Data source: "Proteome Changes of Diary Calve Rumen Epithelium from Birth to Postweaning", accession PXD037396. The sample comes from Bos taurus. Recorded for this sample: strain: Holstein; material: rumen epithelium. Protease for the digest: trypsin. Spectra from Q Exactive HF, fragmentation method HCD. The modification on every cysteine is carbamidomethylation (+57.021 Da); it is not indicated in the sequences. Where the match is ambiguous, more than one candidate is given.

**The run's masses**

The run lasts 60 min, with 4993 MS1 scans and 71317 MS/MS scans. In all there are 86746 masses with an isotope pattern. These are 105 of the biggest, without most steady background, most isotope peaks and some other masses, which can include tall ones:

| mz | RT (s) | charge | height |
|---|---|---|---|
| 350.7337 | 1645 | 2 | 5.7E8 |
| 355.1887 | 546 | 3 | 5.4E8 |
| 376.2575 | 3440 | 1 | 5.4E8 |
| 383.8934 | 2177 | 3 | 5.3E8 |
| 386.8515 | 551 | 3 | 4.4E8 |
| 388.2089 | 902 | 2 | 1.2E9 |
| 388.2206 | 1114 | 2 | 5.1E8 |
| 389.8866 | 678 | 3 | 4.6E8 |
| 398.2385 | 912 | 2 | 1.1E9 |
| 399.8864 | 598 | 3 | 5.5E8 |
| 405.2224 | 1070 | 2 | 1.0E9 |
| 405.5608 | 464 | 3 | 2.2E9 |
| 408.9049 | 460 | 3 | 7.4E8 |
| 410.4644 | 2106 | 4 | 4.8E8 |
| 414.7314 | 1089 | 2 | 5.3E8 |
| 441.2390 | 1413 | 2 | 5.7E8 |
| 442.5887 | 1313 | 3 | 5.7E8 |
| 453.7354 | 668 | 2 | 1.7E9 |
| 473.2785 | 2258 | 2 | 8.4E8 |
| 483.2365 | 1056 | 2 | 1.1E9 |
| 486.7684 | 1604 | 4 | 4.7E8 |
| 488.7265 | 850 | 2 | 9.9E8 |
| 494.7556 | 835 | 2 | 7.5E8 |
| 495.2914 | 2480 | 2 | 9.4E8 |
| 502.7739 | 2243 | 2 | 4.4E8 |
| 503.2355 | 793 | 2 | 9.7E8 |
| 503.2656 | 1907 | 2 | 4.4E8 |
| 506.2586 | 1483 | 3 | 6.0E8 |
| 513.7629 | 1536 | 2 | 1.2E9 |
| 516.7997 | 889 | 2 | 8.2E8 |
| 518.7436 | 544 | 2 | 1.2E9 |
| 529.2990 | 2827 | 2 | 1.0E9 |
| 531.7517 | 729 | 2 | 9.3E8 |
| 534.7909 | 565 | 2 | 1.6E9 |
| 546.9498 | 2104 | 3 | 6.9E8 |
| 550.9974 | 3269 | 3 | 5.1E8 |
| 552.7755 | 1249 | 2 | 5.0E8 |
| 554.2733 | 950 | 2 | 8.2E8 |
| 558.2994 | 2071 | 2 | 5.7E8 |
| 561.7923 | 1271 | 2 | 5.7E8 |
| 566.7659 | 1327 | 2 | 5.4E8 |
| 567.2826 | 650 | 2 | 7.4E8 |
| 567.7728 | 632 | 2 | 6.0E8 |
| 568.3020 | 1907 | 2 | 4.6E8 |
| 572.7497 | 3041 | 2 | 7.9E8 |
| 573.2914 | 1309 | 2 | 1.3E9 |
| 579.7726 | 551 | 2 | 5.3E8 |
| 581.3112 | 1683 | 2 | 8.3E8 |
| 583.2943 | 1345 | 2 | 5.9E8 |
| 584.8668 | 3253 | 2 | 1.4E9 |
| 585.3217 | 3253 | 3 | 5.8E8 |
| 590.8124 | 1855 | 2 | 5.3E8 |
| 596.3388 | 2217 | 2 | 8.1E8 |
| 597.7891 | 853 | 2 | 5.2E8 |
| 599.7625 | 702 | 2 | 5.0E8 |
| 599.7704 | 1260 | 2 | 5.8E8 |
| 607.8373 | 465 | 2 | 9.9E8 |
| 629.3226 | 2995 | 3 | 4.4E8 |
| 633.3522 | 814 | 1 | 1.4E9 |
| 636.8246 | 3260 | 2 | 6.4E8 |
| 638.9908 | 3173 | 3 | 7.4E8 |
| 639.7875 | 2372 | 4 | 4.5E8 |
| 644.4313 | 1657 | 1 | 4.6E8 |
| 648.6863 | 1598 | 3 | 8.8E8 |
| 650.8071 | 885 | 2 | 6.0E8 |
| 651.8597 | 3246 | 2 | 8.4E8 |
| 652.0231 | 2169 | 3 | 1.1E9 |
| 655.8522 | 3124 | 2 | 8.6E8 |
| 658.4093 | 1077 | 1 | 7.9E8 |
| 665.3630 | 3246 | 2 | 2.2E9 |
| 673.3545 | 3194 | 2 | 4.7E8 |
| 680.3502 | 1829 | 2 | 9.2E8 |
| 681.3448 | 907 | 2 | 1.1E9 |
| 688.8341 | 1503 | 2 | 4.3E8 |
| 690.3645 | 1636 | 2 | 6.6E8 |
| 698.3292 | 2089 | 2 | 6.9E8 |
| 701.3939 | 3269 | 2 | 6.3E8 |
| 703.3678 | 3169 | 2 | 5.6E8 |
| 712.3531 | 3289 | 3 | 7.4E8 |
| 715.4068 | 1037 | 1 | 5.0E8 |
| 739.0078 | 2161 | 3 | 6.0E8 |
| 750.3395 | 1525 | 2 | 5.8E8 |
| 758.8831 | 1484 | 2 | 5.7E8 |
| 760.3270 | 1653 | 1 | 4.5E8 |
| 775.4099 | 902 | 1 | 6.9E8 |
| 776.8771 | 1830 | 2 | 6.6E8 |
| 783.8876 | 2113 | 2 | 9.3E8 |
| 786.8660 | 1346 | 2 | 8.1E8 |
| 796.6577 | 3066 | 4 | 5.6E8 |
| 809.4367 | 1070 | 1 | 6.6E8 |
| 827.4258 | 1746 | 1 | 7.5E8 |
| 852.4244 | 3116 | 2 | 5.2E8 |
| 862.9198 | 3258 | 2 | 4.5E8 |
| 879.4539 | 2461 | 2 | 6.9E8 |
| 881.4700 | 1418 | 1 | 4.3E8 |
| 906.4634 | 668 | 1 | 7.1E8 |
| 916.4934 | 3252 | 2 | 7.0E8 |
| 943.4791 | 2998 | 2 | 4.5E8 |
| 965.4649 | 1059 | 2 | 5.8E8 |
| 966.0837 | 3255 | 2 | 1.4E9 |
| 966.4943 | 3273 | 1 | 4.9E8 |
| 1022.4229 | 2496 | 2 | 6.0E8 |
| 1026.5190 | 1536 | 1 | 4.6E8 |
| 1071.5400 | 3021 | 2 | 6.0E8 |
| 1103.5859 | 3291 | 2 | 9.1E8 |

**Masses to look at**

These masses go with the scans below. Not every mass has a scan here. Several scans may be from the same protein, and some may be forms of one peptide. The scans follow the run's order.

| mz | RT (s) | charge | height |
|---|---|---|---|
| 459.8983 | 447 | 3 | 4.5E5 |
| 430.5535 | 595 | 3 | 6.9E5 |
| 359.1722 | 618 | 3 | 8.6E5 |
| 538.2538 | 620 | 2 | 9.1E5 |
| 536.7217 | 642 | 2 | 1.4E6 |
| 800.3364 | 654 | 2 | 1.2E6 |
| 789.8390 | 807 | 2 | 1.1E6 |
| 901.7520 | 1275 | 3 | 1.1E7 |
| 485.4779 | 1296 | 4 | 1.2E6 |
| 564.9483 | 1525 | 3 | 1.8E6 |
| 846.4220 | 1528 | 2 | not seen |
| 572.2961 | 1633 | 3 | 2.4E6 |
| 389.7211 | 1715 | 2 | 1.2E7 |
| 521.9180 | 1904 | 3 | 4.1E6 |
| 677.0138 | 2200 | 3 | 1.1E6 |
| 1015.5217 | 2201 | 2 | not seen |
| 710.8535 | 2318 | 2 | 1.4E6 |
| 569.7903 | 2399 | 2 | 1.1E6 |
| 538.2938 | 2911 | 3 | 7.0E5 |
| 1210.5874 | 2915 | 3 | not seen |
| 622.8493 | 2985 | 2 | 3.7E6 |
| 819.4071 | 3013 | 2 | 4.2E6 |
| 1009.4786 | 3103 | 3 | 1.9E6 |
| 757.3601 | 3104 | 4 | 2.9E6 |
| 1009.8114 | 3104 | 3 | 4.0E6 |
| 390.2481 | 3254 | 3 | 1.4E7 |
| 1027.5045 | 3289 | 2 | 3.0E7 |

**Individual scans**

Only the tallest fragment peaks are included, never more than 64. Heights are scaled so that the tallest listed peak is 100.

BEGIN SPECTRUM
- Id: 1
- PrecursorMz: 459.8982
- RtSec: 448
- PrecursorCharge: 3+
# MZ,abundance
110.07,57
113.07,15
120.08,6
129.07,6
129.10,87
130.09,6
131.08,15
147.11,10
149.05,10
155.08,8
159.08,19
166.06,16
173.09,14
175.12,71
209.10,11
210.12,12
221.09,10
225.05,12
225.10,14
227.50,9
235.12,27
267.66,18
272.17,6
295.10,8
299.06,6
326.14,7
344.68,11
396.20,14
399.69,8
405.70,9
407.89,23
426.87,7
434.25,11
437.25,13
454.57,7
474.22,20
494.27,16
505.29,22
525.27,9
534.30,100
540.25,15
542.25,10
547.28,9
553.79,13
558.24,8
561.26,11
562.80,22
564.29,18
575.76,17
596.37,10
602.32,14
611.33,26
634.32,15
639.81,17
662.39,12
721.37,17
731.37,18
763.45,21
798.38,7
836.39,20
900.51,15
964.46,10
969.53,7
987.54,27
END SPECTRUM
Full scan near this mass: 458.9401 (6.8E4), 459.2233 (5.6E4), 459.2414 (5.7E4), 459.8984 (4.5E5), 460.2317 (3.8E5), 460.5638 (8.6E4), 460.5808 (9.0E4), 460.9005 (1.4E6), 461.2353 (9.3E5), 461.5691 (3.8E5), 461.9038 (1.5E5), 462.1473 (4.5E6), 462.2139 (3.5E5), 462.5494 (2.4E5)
Best hit: VKADQDSEAMKR, 99%
Source protein: Talin 1 (TLN1, A0AAA9RW41)
Peak annotations: 175.12 -> y1; 505.29 -> y4; 836.39 -> y7; 474.22 -> y8-NH3²⁺; 575.76 -> y10²⁺; 721.37 -> y6; 639.81 -> y11²⁺; 634.32 -> y5; 540.25 -> y9²⁺; 434.25 -> y3; 964.46 -> y8; 525.27 -> b5-NH3; 426.87 -> y11³⁺

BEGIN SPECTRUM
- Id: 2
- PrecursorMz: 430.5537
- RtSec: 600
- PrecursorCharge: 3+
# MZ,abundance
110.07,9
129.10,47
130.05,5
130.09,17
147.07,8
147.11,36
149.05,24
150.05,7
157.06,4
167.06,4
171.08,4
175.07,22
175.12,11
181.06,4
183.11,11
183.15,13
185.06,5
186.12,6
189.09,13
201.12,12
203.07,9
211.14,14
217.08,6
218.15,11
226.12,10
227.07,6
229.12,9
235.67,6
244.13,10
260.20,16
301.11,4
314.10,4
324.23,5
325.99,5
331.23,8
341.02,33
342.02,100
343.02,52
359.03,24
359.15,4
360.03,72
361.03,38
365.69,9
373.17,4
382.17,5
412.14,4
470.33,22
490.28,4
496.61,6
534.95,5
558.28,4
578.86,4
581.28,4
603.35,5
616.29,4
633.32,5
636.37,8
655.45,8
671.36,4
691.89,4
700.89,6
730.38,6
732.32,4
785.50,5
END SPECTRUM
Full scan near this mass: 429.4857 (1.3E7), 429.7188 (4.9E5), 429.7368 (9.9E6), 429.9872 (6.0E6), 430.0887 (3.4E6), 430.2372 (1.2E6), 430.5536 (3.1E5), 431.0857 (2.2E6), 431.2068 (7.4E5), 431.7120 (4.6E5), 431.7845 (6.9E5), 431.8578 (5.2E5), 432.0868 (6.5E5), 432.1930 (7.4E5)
Best hit: unassigned

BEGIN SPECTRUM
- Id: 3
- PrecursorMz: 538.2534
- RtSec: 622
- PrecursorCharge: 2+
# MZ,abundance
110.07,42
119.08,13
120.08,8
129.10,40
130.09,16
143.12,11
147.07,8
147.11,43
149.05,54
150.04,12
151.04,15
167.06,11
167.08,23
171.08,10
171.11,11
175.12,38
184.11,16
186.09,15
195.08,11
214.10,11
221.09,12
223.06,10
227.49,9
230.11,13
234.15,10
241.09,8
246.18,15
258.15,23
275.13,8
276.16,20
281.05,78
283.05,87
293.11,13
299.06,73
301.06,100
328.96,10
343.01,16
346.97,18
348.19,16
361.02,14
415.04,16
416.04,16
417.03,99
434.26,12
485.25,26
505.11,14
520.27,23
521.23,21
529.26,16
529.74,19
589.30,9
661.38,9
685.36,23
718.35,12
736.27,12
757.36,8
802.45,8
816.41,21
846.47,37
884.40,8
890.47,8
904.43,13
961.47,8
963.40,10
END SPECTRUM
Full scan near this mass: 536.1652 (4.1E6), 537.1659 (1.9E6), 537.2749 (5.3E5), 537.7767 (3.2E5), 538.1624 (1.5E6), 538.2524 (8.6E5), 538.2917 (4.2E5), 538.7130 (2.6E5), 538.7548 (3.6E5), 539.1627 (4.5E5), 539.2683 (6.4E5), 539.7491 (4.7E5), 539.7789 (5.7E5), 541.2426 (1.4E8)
Best hit: QMMSIHNSK, 99%
Source protein: ATP synthase F(0) complex subunit a (MT-ATP6, P00847)
Peak annotations: 147.11 -> y1; 110.07 -> immonium H; 129.10 -> y1-H2O; 485.25 -> y4; 685.36 -> y6; 816.41 -> y7; 529.74 -> precursor-NH3²⁺; 348.19 -> y3; 529.26 -> precursor-H2O²⁺; 130.09 -> y1-NH3; 234.15 -> y2

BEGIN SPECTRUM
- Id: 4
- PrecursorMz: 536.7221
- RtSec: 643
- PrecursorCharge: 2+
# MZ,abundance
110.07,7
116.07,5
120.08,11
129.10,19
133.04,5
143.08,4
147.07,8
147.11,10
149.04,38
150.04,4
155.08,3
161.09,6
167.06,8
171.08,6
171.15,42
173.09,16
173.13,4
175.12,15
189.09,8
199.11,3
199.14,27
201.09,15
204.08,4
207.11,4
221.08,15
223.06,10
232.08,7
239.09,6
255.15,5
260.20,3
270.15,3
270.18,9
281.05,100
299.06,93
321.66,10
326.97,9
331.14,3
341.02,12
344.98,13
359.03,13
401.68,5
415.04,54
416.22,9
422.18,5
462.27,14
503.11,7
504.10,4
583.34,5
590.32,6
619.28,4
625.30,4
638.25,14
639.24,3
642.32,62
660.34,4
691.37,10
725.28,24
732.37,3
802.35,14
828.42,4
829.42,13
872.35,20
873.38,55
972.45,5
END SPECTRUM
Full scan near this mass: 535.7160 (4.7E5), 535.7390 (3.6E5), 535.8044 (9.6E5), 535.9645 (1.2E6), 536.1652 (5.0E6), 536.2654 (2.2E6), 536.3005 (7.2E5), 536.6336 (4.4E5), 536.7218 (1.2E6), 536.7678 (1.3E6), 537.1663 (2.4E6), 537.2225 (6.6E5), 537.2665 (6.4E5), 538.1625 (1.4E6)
Best hit: AEFSSESCR, 75%
Source protein: Selenoprotein F (SELENOF, A8YXY3), if the peptide is right
Peak annotations: 725.28 -> y6; 872.35 -> y7; 173.09 -> a2; 175.12 -> y1; 201.09 -> b2; 638.25 -> y5; 120.08 -> immonium F; 422.18 -> y3; 133.04 -> immonium C(cam)

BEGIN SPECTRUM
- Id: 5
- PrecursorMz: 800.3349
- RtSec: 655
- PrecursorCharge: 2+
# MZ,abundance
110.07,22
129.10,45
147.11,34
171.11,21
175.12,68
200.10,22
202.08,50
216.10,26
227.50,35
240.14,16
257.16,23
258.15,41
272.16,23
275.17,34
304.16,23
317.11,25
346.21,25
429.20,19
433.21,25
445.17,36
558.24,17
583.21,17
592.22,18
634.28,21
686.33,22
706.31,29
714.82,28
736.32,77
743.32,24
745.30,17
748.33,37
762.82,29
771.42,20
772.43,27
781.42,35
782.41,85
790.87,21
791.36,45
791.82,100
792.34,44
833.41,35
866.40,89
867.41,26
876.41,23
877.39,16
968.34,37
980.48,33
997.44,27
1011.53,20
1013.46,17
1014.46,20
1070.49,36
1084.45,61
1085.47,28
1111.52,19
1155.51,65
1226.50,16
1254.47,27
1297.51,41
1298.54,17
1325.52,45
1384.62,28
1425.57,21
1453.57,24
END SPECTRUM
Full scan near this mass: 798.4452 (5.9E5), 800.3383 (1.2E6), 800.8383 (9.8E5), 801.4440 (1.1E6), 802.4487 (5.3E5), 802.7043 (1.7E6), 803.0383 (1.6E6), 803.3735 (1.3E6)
Best hit: NSDQASMPDNTAAQK with a sodium ion in place of a proton (+21.982 Da) (unlocalised), 90%
Source protein: Myosin-9 (MYH9, F1MQ37)
Peak annotations: 791.82 -> precursor-NH3²⁺; 866.40 -> y8; 1155.51 -> y11; 1084.45 -> y10; 202.08 -> b2; 129.10 -> y1-H2O; 1325.52 -> b13; 1297.51 -> a13; 258.15 -> y2-NH3; 968.34 -> b9; 445.17 -> b4; 147.11 -> y1; 275.17 -> y2; 1254.47 -> b12; 997.44 -> y9; 346.21 -> y3; 317.11 -> b3; 743.32 -> y14²⁺; 1453.57 -> b14; 1425.57 -> a14

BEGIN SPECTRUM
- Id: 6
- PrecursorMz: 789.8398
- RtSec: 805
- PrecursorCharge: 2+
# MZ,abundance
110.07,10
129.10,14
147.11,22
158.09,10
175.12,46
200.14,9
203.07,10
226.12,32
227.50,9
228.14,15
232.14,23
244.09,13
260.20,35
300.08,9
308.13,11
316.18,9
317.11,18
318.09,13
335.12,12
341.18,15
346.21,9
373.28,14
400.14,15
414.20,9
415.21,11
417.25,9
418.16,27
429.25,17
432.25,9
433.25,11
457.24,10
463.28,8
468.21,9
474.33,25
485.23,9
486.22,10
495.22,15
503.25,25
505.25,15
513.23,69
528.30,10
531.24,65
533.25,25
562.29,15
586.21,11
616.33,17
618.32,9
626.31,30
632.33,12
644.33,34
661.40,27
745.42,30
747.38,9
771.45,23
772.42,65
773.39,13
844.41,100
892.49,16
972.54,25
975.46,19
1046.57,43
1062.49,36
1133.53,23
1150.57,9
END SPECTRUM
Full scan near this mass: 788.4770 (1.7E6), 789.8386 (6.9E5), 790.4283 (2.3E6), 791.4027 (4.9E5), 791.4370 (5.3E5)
Best hit: N[Deamidated]SDQASMPDNTAAQK, 98%
Source protein: Myosin-9 (MYH9, F1MQ37)
Peak annotations: 844.41 -> y8; 1062.49 -> y10; 1133.53 -> y11; 147.11 -> y1; 975.46 -> y9; 129.10 -> y1-H2O; 318.09 -> b3; 632.33 -> y6; 586.21 -> b6-H2O; 203.07 -> b2; 414.20 -> y8-NH3²⁺; 417.25 -> y4; 300.08 -> b3-H2O; 346.21 -> y3; 747.38 -> y7

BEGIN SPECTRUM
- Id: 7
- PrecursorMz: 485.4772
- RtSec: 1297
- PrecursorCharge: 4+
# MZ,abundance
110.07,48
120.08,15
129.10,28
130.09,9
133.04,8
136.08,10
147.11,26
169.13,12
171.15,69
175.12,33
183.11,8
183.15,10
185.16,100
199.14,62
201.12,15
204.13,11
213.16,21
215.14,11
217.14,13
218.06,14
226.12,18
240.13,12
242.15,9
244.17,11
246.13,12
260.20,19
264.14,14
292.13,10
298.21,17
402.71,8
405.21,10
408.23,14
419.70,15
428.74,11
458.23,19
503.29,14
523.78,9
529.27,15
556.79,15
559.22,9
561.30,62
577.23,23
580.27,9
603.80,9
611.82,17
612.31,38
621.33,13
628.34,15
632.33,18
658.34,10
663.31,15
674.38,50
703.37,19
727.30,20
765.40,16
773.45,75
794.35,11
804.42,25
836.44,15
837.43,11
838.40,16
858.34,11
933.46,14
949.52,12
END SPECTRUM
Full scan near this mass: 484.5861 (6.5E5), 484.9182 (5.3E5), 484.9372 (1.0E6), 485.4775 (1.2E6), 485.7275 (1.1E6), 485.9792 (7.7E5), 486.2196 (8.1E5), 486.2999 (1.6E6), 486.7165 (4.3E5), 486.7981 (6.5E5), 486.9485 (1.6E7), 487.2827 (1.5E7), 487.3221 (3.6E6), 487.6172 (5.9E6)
Best hit: KMDDSVGCLETAEEAKR, 99%
Source protein: Myosin-9 (MYH9, F1MQ37)
Peak annotations: 175.12 -> y1; 804.42 -> y7; 577.23 -> b5; 703.37 -> y6; 458.23 -> y8-H2O²⁺; 632.33 -> y5; 933.46 -> y8; 503.29 -> y4; 603.80 -> y10²⁺; 559.22 -> b5-H2O; 523.78 -> y9²⁺; 402.71 -> y7²⁺; 133.04 -> immonium C(cam)
Apparently also in the isolation window: VIQYLAHVASSHK, 3+, precursor 484.94. Ions: 147.11 -> y1; 213.16 -> b2; 529.27 -> y5; 628.34 -> y6; 765.40 -> y7; 836.44 -> y8; 949.52 -> y9

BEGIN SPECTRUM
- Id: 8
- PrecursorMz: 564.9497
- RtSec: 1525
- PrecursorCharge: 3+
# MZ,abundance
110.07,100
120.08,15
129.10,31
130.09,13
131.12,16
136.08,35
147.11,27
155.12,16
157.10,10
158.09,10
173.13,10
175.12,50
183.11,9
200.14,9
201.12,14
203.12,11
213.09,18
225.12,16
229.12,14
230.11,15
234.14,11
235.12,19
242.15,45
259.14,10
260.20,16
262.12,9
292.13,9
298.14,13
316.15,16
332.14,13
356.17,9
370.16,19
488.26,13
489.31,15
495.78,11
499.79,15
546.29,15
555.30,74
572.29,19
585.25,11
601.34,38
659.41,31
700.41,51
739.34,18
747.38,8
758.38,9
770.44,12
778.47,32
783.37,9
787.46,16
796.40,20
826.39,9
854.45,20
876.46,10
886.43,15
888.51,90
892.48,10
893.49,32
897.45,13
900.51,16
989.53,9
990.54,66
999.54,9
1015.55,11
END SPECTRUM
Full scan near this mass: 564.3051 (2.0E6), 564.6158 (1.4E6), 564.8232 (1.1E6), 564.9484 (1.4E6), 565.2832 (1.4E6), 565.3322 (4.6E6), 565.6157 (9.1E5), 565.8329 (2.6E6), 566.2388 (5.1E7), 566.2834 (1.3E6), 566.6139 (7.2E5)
Best hit: KGACANHVSTMAGFLK selected as M+1, 60%
Source protein: Drebrin-like protein (DBNL, A6H7G2), if the peptide is right
Peak annotations: 110.07 -> immonium H; 129.10 -> y1-H2O; 147.11 -> y1; 854.45 -> y8; 370.16 -> b7²⁺; 739.34 -> b7; 260.20 -> y2; 120.08 -> b3-H2O²⁺; 130.09 -> y1-NH3; 585.25 -> b6-NH3

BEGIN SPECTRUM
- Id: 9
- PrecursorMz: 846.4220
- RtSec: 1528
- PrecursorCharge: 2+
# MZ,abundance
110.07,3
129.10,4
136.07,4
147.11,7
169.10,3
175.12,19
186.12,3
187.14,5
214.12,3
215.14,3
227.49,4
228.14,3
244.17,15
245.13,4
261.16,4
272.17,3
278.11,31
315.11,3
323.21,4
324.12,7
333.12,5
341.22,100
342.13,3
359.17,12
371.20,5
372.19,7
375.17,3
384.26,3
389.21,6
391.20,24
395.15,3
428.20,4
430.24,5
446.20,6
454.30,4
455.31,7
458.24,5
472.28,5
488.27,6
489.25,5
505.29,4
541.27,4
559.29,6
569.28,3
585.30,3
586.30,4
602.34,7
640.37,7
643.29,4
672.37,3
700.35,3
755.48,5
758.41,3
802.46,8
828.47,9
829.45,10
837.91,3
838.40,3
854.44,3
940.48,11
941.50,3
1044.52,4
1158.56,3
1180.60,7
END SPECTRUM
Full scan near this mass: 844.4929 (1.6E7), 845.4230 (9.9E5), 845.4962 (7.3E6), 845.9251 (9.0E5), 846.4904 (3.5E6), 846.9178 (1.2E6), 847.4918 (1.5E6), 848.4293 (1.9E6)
Best hit: KGACANHVSTMAGFLK, 90%
Source protein: Drebrin-like protein (DBNL, A6H7G2)
Peak annotations: 147.11 -> y1; 129.10 -> y1-H2O; 643.29 -> b13²⁺; 838.40 -> b8; 837.91 -> precursor-NH3²⁺; 854.44 -> y8; 110.07 -> immonium H; 169.10 -> b2-NH3; 186.12 -> b2

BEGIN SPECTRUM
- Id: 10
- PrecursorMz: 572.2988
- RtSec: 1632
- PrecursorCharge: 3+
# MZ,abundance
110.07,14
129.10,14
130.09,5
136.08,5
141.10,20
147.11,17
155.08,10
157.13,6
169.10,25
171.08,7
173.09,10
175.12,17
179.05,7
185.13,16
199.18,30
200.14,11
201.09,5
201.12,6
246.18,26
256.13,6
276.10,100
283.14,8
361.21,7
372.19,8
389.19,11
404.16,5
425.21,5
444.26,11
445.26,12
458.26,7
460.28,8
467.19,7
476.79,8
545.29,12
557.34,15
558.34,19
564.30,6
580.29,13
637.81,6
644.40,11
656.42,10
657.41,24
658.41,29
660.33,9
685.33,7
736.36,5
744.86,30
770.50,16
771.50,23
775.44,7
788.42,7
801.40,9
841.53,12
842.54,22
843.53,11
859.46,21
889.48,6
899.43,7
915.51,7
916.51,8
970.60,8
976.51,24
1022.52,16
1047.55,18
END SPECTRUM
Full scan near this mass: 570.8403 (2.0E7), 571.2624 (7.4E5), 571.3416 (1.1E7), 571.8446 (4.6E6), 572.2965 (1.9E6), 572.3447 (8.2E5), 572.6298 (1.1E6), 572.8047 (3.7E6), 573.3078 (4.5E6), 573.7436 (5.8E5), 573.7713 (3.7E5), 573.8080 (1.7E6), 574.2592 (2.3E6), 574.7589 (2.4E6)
Best hit: LIDVDHYAKDEVAAR, 99%
Source protein: Spectrin alpha chain, non-erythrocytic 1 (SPTAN1, A0A3Q1N827)
Peak annotations: 199.18 -> a2; 744.86 -> y13²⁺; 859.46 -> y8; 175.12 -> y1; 1022.52 -> y9; 110.07 -> immonium H; 580.29 -> y10²⁺; 545.29 -> y5; 801.40 -> y14²⁺; 660.33 -> y6; 788.42 -> y7; 467.19 -> int(DVDH); 637.81 -> y11²⁺; 136.08 -> immonium Y; 736.36 -> y13-NH3²⁺

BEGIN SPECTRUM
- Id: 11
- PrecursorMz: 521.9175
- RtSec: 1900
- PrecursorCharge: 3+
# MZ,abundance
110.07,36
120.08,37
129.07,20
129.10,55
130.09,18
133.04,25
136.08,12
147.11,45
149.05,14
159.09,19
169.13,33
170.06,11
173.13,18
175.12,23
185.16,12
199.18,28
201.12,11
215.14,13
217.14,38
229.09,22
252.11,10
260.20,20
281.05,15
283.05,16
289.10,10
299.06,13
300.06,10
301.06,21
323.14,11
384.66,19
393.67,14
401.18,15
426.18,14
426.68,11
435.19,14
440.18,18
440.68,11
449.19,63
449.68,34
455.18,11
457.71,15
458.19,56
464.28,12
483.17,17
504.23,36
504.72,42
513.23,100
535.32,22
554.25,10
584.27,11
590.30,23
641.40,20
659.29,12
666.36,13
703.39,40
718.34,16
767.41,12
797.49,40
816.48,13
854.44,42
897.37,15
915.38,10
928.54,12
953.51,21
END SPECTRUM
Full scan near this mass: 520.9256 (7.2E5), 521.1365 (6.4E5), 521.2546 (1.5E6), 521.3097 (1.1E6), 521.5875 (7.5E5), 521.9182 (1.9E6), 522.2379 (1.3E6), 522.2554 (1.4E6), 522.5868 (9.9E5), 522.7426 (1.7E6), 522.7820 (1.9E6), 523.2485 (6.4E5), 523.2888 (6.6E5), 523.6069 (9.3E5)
Best hit: GACANHVSTMAGFLK, 99%
Source protein: Drebrin-like protein (DBNL, A6H7G2)
Peak annotations: 129.10 -> y1-H2O; 147.11 -> y1; 854.44 -> y8; 120.08 -> immonium F; 110.07 -> immonium H; 133.04 -> immonium C(cam); 535.32 -> y5; 953.51 -> y9; 260.20 -> y2; 129.07 -> b2; 130.09 -> y1-NH3; 718.34 -> y13²⁺; 666.36 -> y6; 464.28 -> y4; 767.41 -> y7; 323.14 -> int(ANH); 289.10 -> b3

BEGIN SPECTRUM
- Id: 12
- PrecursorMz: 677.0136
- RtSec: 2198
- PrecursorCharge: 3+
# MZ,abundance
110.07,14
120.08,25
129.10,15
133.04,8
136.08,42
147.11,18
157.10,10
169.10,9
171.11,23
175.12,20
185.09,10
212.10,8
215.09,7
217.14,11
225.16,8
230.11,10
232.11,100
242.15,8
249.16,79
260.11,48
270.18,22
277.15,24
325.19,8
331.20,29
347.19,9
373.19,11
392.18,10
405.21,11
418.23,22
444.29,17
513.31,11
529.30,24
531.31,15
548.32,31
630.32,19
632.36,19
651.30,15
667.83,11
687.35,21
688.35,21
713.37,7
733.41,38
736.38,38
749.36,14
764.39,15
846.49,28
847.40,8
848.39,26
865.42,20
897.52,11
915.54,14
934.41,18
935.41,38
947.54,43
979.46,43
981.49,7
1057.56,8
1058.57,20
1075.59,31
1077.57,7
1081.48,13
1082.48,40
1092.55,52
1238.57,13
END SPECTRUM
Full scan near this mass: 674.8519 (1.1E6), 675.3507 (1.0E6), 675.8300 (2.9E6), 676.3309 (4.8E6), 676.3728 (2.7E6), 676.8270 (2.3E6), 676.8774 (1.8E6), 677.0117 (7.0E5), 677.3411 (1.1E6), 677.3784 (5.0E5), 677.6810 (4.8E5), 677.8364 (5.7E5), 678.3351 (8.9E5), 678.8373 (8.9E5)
Best hit: IADDHVILSSSSSCLLPSK, 90%
Source protein: Lambda-crystallin homolog (CRYL1, Q8SPX7)
Peak annotations: 331.20 -> y3; 270.18 -> y5-H2O²⁺; 147.11 -> y1; 444.29 -> y4; 651.30 -> b6; 129.10 -> y1-H2O; 764.39 -> b7; 110.07 -> immonium H; 157.10 -> y3-H2O²⁺; 133.04 -> immonium C(cam)

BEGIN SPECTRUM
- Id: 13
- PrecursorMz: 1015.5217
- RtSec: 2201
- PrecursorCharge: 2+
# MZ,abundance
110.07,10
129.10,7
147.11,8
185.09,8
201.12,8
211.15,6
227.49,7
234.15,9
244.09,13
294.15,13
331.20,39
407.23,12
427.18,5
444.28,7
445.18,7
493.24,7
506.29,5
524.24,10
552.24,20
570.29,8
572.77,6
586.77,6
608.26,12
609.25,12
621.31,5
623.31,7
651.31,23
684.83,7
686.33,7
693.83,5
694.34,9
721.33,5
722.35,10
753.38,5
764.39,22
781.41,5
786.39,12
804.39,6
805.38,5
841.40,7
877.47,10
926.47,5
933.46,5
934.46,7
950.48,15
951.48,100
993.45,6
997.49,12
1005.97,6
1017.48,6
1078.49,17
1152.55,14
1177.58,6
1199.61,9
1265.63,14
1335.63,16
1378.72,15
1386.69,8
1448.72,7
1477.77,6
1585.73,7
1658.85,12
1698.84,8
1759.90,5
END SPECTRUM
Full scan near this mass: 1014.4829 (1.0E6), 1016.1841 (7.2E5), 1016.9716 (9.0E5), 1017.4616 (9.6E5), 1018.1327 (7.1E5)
Best hit: IADDHVILSSSSSCLLPSK selected as M+1, 90%
Source protein: Lambda-crystallin homolog (CRYL1, Q8SPX7)
Peak annotations: 331.20 -> y3; 651.31 -> b6; 764.39 -> b7; 552.24 -> b5; 1378.72 -> y13; 1265.63 -> y12; 1152.55 -> y11; 110.07 -> immonium H; 877.47 -> b8; 524.24 -> a5; 234.15 -> y2; 1698.84 -> b16; 147.11 -> y1; 1585.73 -> b15; 129.10 -> y1-H2O; 623.31 -> a6; 444.28 -> y4; 1477.77 -> y14

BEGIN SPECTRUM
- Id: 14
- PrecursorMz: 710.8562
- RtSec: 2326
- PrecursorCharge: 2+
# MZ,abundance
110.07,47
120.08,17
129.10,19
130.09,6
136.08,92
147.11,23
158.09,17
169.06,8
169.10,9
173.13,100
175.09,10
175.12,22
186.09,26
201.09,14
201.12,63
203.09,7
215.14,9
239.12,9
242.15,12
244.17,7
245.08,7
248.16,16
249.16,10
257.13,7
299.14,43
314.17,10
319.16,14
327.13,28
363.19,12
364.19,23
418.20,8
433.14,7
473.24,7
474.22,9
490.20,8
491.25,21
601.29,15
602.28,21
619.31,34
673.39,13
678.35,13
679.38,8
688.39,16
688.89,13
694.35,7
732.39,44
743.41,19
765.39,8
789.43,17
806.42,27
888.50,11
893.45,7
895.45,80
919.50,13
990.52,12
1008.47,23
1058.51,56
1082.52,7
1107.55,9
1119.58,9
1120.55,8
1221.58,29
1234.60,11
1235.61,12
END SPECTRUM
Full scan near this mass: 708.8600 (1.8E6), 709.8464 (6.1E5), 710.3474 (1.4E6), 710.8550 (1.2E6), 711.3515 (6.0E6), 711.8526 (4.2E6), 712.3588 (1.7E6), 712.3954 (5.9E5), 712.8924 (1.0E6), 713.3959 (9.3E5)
Best hit: EALVDQAEVFSGR, 90%
Source protein: Cytochrome P450 family 2 subfamily B member 6 (CYP2B6, A0A3Q1MU42)
Peak annotations: 1008.47 -> y9; 175.12 -> y1; 120.08 -> immonium F; 158.09 -> y1-NH3; 201.09 -> b2; 314.17 -> b3; 1107.55 -> y10; 765.39 -> y7; 694.35 -> y6; 893.45 -> y8

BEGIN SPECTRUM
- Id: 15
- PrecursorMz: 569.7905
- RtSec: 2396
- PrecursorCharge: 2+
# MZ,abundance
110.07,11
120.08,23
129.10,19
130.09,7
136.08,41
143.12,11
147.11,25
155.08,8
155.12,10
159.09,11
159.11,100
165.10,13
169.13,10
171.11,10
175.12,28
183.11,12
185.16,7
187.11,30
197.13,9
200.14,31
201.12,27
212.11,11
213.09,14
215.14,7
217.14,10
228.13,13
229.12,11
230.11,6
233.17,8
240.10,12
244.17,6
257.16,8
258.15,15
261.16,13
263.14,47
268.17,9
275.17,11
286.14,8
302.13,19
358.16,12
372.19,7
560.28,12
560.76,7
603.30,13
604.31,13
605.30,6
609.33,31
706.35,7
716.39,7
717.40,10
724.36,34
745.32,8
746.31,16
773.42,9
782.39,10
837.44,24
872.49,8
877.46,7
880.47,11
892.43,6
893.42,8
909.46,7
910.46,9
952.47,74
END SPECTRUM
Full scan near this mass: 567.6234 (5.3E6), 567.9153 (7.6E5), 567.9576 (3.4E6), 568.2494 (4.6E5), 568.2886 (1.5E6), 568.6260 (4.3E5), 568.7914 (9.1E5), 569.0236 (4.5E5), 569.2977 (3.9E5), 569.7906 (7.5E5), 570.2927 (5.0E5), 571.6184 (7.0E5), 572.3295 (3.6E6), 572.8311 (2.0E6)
Best hit: SVDLDSFTVR, 99%
Source protein: CD2-associated protein (CD2AP, A0A3Q1N369)
Peak annotations: 159.11 -> a2; 952.47 -> y8; 724.36 -> y6; 609.33 -> y5; 187.11 -> b2; 175.12 -> y1; 837.44 -> y7; 120.08 -> immonium F; 302.13 -> b3; 257.16 -> y2-NH3; 706.35 -> y6-H2O

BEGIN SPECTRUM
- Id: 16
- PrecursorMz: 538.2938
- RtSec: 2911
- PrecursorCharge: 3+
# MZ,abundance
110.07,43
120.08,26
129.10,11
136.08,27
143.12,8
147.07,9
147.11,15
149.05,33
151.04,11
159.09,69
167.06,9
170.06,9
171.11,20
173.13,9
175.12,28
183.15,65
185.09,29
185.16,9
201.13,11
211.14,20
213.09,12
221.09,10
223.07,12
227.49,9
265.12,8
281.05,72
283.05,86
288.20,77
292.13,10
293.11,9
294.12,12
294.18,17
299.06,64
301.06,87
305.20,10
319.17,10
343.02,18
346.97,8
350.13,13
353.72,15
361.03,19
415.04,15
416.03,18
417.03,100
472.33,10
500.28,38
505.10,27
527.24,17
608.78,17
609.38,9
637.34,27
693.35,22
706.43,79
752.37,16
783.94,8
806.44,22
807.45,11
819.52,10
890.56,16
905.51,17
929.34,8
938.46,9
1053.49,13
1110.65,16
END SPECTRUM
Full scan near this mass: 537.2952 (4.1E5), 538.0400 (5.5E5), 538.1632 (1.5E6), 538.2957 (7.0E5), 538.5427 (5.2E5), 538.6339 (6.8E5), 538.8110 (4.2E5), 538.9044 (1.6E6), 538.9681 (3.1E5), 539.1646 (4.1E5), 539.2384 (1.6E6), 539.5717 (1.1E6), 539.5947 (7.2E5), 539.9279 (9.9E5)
Best hit: EKNKHGLFWANIR, 85%
Source protein: Toll-like receptor (TLR6, F1MV95)
Peak annotations: 288.20 -> y2; 159.09 -> immonium W; 110.07 -> immonium H; 500.28 -> b4; 175.12 -> y1; 637.34 -> b5; 120.08 -> immonium F; 806.44 -> y6; 807.45 -> b7; 319.17 -> b5²⁺

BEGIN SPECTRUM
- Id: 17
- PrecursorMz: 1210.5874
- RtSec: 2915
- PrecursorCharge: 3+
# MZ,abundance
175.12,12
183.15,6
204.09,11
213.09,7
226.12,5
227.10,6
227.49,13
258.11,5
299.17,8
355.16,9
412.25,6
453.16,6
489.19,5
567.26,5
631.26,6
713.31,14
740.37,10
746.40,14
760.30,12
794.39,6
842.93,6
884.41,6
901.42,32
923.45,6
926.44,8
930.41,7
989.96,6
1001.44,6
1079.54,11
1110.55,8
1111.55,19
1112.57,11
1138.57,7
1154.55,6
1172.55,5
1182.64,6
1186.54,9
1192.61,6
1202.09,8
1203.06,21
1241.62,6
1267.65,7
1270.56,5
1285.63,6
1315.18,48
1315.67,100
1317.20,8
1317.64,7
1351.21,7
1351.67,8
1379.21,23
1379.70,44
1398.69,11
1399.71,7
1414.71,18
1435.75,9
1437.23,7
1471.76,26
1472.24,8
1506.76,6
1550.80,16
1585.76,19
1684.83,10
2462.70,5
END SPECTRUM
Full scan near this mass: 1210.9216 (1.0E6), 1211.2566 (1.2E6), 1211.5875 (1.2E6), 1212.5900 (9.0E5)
Best hit: EEETEAAIGAPPAATEGPETKPVLMALGEGPGAEGPR, 90%
Source protein: Transcription intermediary factor 1-beta (TRIM28, E1BJG5)
Peak annotations: 1315.67 -> y27²⁺ 13C; 1315.18 -> y27²⁺; 1379.70 -> y29²⁺ 13C; 1379.21 -> y29²⁺; 1550.80 -> y16; 760.30 -> b7; 175.12 -> y1; 740.37 -> y8; 1435.75 -> y30²⁺; 1110.55 -> y12; 926.44 -> y10; 930.41 -> b9; 1138.57 -> b23²⁺; 1506.76 -> y32²⁺; 1001.44 -> b10; 258.11 -> int(GAE); 226.12 -> int(GAP); 489.19 -> b4

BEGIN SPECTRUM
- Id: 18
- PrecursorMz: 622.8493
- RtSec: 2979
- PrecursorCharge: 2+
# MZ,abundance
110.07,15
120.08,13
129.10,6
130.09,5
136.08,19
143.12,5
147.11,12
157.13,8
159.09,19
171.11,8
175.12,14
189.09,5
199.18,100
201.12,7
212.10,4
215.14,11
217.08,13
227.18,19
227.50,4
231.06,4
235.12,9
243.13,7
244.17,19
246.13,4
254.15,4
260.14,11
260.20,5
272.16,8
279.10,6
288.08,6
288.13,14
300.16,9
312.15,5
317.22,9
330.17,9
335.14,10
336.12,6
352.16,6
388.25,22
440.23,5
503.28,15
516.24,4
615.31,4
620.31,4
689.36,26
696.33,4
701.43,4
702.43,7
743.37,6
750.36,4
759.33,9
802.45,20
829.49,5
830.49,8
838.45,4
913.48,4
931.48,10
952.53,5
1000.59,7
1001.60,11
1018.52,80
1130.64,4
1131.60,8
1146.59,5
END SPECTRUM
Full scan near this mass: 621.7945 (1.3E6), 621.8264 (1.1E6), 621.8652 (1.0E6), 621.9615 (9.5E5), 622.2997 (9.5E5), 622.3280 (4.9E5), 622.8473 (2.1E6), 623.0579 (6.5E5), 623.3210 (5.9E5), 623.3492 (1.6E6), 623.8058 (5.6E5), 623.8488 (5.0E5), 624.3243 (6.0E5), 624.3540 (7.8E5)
Best hit: LISELWDAGIK, 99%
Source protein: Histidine--tRNA ligase, cytoplasmic (HARS1, Q2KI84)
Peak annotations: 199.18 -> a2; 1018.52 -> y9; 689.36 -> y6; 388.25 -> y4; 802.45 -> y7; 227.18 -> b2; 159.09 -> immonium W; 503.28 -> y5; 217.08 -> int(SE); 147.11 -> y1; 215.14 -> int(EL-CO); 931.48 -> y8; 330.17 -> int(ISE); 317.22 -> y3; 171.11 -> int(GI); 1131.60 -> y10; 201.12 -> int(IS); 243.13 -> int(EL); 129.10 -> y1-H2O; 260.20 -> y2; 189.09 -> int(SE-CO); 312.15 -> int(ISE-H2O); 143.12 -> int(GI-CO); 130.09 -> y1-NH3; 516.24 -> int(SELW); 913.48 -> y8-H2O

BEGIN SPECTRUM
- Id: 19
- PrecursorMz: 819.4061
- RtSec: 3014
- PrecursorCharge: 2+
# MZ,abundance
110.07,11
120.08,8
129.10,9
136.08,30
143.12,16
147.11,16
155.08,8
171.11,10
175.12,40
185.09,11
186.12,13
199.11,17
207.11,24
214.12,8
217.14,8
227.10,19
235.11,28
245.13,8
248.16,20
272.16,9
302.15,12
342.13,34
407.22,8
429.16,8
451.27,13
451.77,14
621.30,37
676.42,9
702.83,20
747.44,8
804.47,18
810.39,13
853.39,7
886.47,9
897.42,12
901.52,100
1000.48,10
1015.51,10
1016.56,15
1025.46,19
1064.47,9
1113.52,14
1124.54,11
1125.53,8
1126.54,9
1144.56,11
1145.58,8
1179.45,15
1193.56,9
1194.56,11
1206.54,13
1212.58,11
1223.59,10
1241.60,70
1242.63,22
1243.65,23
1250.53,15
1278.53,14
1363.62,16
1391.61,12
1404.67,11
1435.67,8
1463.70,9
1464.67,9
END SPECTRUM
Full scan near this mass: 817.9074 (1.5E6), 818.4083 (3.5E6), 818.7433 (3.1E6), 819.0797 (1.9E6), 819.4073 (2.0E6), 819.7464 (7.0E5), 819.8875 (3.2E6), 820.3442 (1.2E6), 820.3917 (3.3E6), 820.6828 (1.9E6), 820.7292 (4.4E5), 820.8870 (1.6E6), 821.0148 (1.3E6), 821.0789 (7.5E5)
Best hit: IMGIPEEEQMGLLR with a sodium ion in place of a proton (+21.982 Da); the site is not settled, 40%
Source protein: Myosin-9 (MYH9, F1MQ37), if the peptide is right
Peak annotations: 175.12 -> y1; 1206.54 -> y10-NH3; 810.39 -> precursor-H2O²⁺; 302.15 -> b3; 1223.59 -> y10; 1126.54 -> y9; 1463.70 -> b13; 245.13 -> b2; 217.14 -> a2

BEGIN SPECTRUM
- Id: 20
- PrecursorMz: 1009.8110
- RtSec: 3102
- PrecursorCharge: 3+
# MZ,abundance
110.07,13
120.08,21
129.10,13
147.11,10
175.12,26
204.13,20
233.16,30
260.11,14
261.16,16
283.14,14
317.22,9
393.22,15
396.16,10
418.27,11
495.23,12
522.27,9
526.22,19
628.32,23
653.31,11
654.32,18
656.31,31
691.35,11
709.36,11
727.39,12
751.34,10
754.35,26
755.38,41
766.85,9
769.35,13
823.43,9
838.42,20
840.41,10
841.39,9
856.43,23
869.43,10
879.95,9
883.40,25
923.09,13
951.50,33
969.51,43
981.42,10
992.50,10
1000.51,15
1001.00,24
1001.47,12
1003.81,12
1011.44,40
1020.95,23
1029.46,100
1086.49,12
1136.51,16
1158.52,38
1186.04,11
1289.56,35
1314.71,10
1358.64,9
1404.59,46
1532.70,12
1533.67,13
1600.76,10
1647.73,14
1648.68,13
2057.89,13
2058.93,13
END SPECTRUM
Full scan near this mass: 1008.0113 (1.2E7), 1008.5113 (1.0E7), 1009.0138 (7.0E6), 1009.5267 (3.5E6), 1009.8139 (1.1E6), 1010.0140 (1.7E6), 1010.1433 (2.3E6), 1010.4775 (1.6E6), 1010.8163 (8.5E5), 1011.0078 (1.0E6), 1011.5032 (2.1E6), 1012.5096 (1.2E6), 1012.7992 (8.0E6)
Best hit: FLSNGHVTIPGQQDKDMFQETMEAFR selected as M+1, 90%
Source protein: Myosin-9 (MYH9, F1MQ37)
Peak annotations: 1029.46 -> y17²⁺; 1404.59 -> y11; 969.51 -> b9; 755.38 -> b7; 1011.44 -> y8; 1158.52 -> y9; 1289.56 -> y10; 951.50 -> b9-H2O; 656.31 -> b6; 233.16 -> a2; 754.35 -> y6; 175.12 -> y1; 883.40 -> y7; 628.32 -> a6; 856.43 -> b8; 1020.95 -> y17-NH3²⁺; 120.08 -> immonium F; 838.42 -> b8-H2O; 526.22 -> int(PGQQD); 654.32 -> int(PGQQDK); 1136.51 -> y19²⁺; 261.16 -> b2; 393.22 -> y3; 283.14 -> int(PGQ); 1647.73 -> y13; 110.07 -> immonium H; 2057.89 -> y17; 1532.70 -> y12; 1003.81 -> precursor-NH3³⁺; 727.39 -> a7; 653.31 -> y5; 1186.04 -> y20²⁺; 869.43 -> b16²⁺; 396.16 -> int(SNGH); 522.27 -> y4; 766.85 -> y12²⁺

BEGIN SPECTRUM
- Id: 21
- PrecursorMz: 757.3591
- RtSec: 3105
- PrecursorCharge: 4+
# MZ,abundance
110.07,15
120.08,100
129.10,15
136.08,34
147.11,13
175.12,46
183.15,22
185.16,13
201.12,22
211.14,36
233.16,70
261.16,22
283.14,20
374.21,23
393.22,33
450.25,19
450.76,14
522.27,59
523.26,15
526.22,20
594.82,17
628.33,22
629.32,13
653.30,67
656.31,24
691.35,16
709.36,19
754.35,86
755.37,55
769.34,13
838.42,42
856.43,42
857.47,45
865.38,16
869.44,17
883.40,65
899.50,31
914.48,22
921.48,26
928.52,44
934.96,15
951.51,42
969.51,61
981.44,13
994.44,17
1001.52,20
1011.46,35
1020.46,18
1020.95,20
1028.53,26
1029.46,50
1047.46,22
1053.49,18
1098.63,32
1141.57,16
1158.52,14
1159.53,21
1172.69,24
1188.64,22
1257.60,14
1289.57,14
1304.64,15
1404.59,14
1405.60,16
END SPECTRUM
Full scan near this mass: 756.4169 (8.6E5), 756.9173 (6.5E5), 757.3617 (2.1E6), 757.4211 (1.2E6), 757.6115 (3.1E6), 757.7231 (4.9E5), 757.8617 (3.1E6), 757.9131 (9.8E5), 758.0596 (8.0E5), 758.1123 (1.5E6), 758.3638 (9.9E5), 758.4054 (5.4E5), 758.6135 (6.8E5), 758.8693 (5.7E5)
Best hit: FLSNGHVTIPGQQDKDMFQETMEAFR, 99%
Source protein: Myosin-9 (MYH9, F1MQ37)
Peak annotations: 120.08 -> immonium F; 754.35 -> y6; 233.16 -> a2; 653.30 -> y5; 883.40 -> y7; 969.51 -> b9; 522.27 -> y4; 1029.46 -> y17²⁺; 175.12 -> y1; 838.42 -> b8-H2O; 951.51 -> b9-H2O; 856.43 -> b8; 211.14 -> int(IP); 1011.46 -> y8; 393.22 -> y3; 656.31 -> b6; 183.15 -> int(IP-CO); 261.16 -> b2; 201.12 -> int(LS); 526.22 -> int(PGQQD); 1020.95 -> y17-NH3²⁺; 283.14 -> int(PGQ); 1020.46 -> y17-H2O²⁺; 994.44 -> y8-NH3; 869.44 -> b16²⁺; 865.38 -> y7-H2O; 1405.60 -> y11 13C; 934.96 -> b17²⁺; 110.07 -> immonium H; 1404.59 -> y11; 1158.52 -> y9; 1289.57 -> y10

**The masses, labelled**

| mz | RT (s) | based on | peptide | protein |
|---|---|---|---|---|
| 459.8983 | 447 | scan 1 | VKADQDSEAMKR | TLN1 |
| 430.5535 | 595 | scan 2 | unknown | - |
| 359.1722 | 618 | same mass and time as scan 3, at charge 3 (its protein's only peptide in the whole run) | QMMSIHNSK | MT-ATP6 (rests on one peptide) |
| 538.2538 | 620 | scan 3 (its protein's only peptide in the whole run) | QMMSIHNSK | MT-ATP6 (rests on one peptide) |
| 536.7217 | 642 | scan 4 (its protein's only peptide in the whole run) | AEFSSESCR (uncertain) | SELENOF, if the peptide is right (rests on one peptide) |
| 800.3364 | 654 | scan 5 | NSDQASMPDNTAAQK with a sodium ion in place of a proton (+21.982 Da); the site is not settled | MYH9 |
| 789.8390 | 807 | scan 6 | N[Deamidated]SDQASMPDNTAAQK | MYH9 |
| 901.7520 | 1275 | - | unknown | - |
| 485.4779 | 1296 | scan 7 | KMDDSVGCLETAEEAKR | MYH9 |
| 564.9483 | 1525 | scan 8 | KGACANHVSTMAGFLK selected as M+1 (uncertain) | DBNL, if the peptide is right |
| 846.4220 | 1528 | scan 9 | KGACANHVSTMAGFLK | DBNL |
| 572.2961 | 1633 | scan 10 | LIDVDHYAKDEVAAR | SPTAN1 |
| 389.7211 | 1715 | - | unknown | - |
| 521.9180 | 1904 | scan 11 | GACANHVSTMAGFLK | DBNL |
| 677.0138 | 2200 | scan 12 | IADDHVILSSSSSCLLPSK | CRYL1 |
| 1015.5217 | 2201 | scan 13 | IADDHVILSSSSSCLLPSK selected as M+1 | CRYL1 |
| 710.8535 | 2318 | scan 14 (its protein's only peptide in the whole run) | EALVDQAEVFSGR | CYP2B6 (rests on one peptide) |
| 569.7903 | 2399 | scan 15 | SVDLDSFTVR | CD2AP |
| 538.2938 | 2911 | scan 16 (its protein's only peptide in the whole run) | EKNKHGLFWANIR | TLR6 (rests on one peptide) |
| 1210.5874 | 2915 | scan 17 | EEETEAAIGAPPAATEGPETKPVLMALGEGPGAEGPR | TRIM28 |
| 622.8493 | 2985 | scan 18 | LISELWDAGIK | HARS1 |
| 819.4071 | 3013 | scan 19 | IMGIPEEEQMGLLR, carrying a sodium ion in place of a proton (+21.982 Da) at an undetermined site (only a guess) | MYH9, if the peptide is right |
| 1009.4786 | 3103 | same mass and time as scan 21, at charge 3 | FLSNGHVTIPGQQDKDMFQETMEAFR | MYH9 |
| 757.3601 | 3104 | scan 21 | FLSNGHVTIPGQQDKDMFQETMEAFR | MYH9 |
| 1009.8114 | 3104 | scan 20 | FLSNGHVTIPGQQDKDMFQETMEAFR selected as M+1 | MYH9 |
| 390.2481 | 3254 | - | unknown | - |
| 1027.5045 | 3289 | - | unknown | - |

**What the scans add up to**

- Scans 5, 6, 7, 20 and 21: 3 peptides of Myosin-9 (MYH9, F1MQ37). These scans cover residues 302-327, 359-373 and 1372-1388 of its 1965 residues. Scan 19 may belong here too.
- Scans 9 and 11: 2 peptides of Drebrin-like protein (DBNL, A6H7G2). These scans cover residues 94-109 of its 423 residues. Scan 8 may belong here too.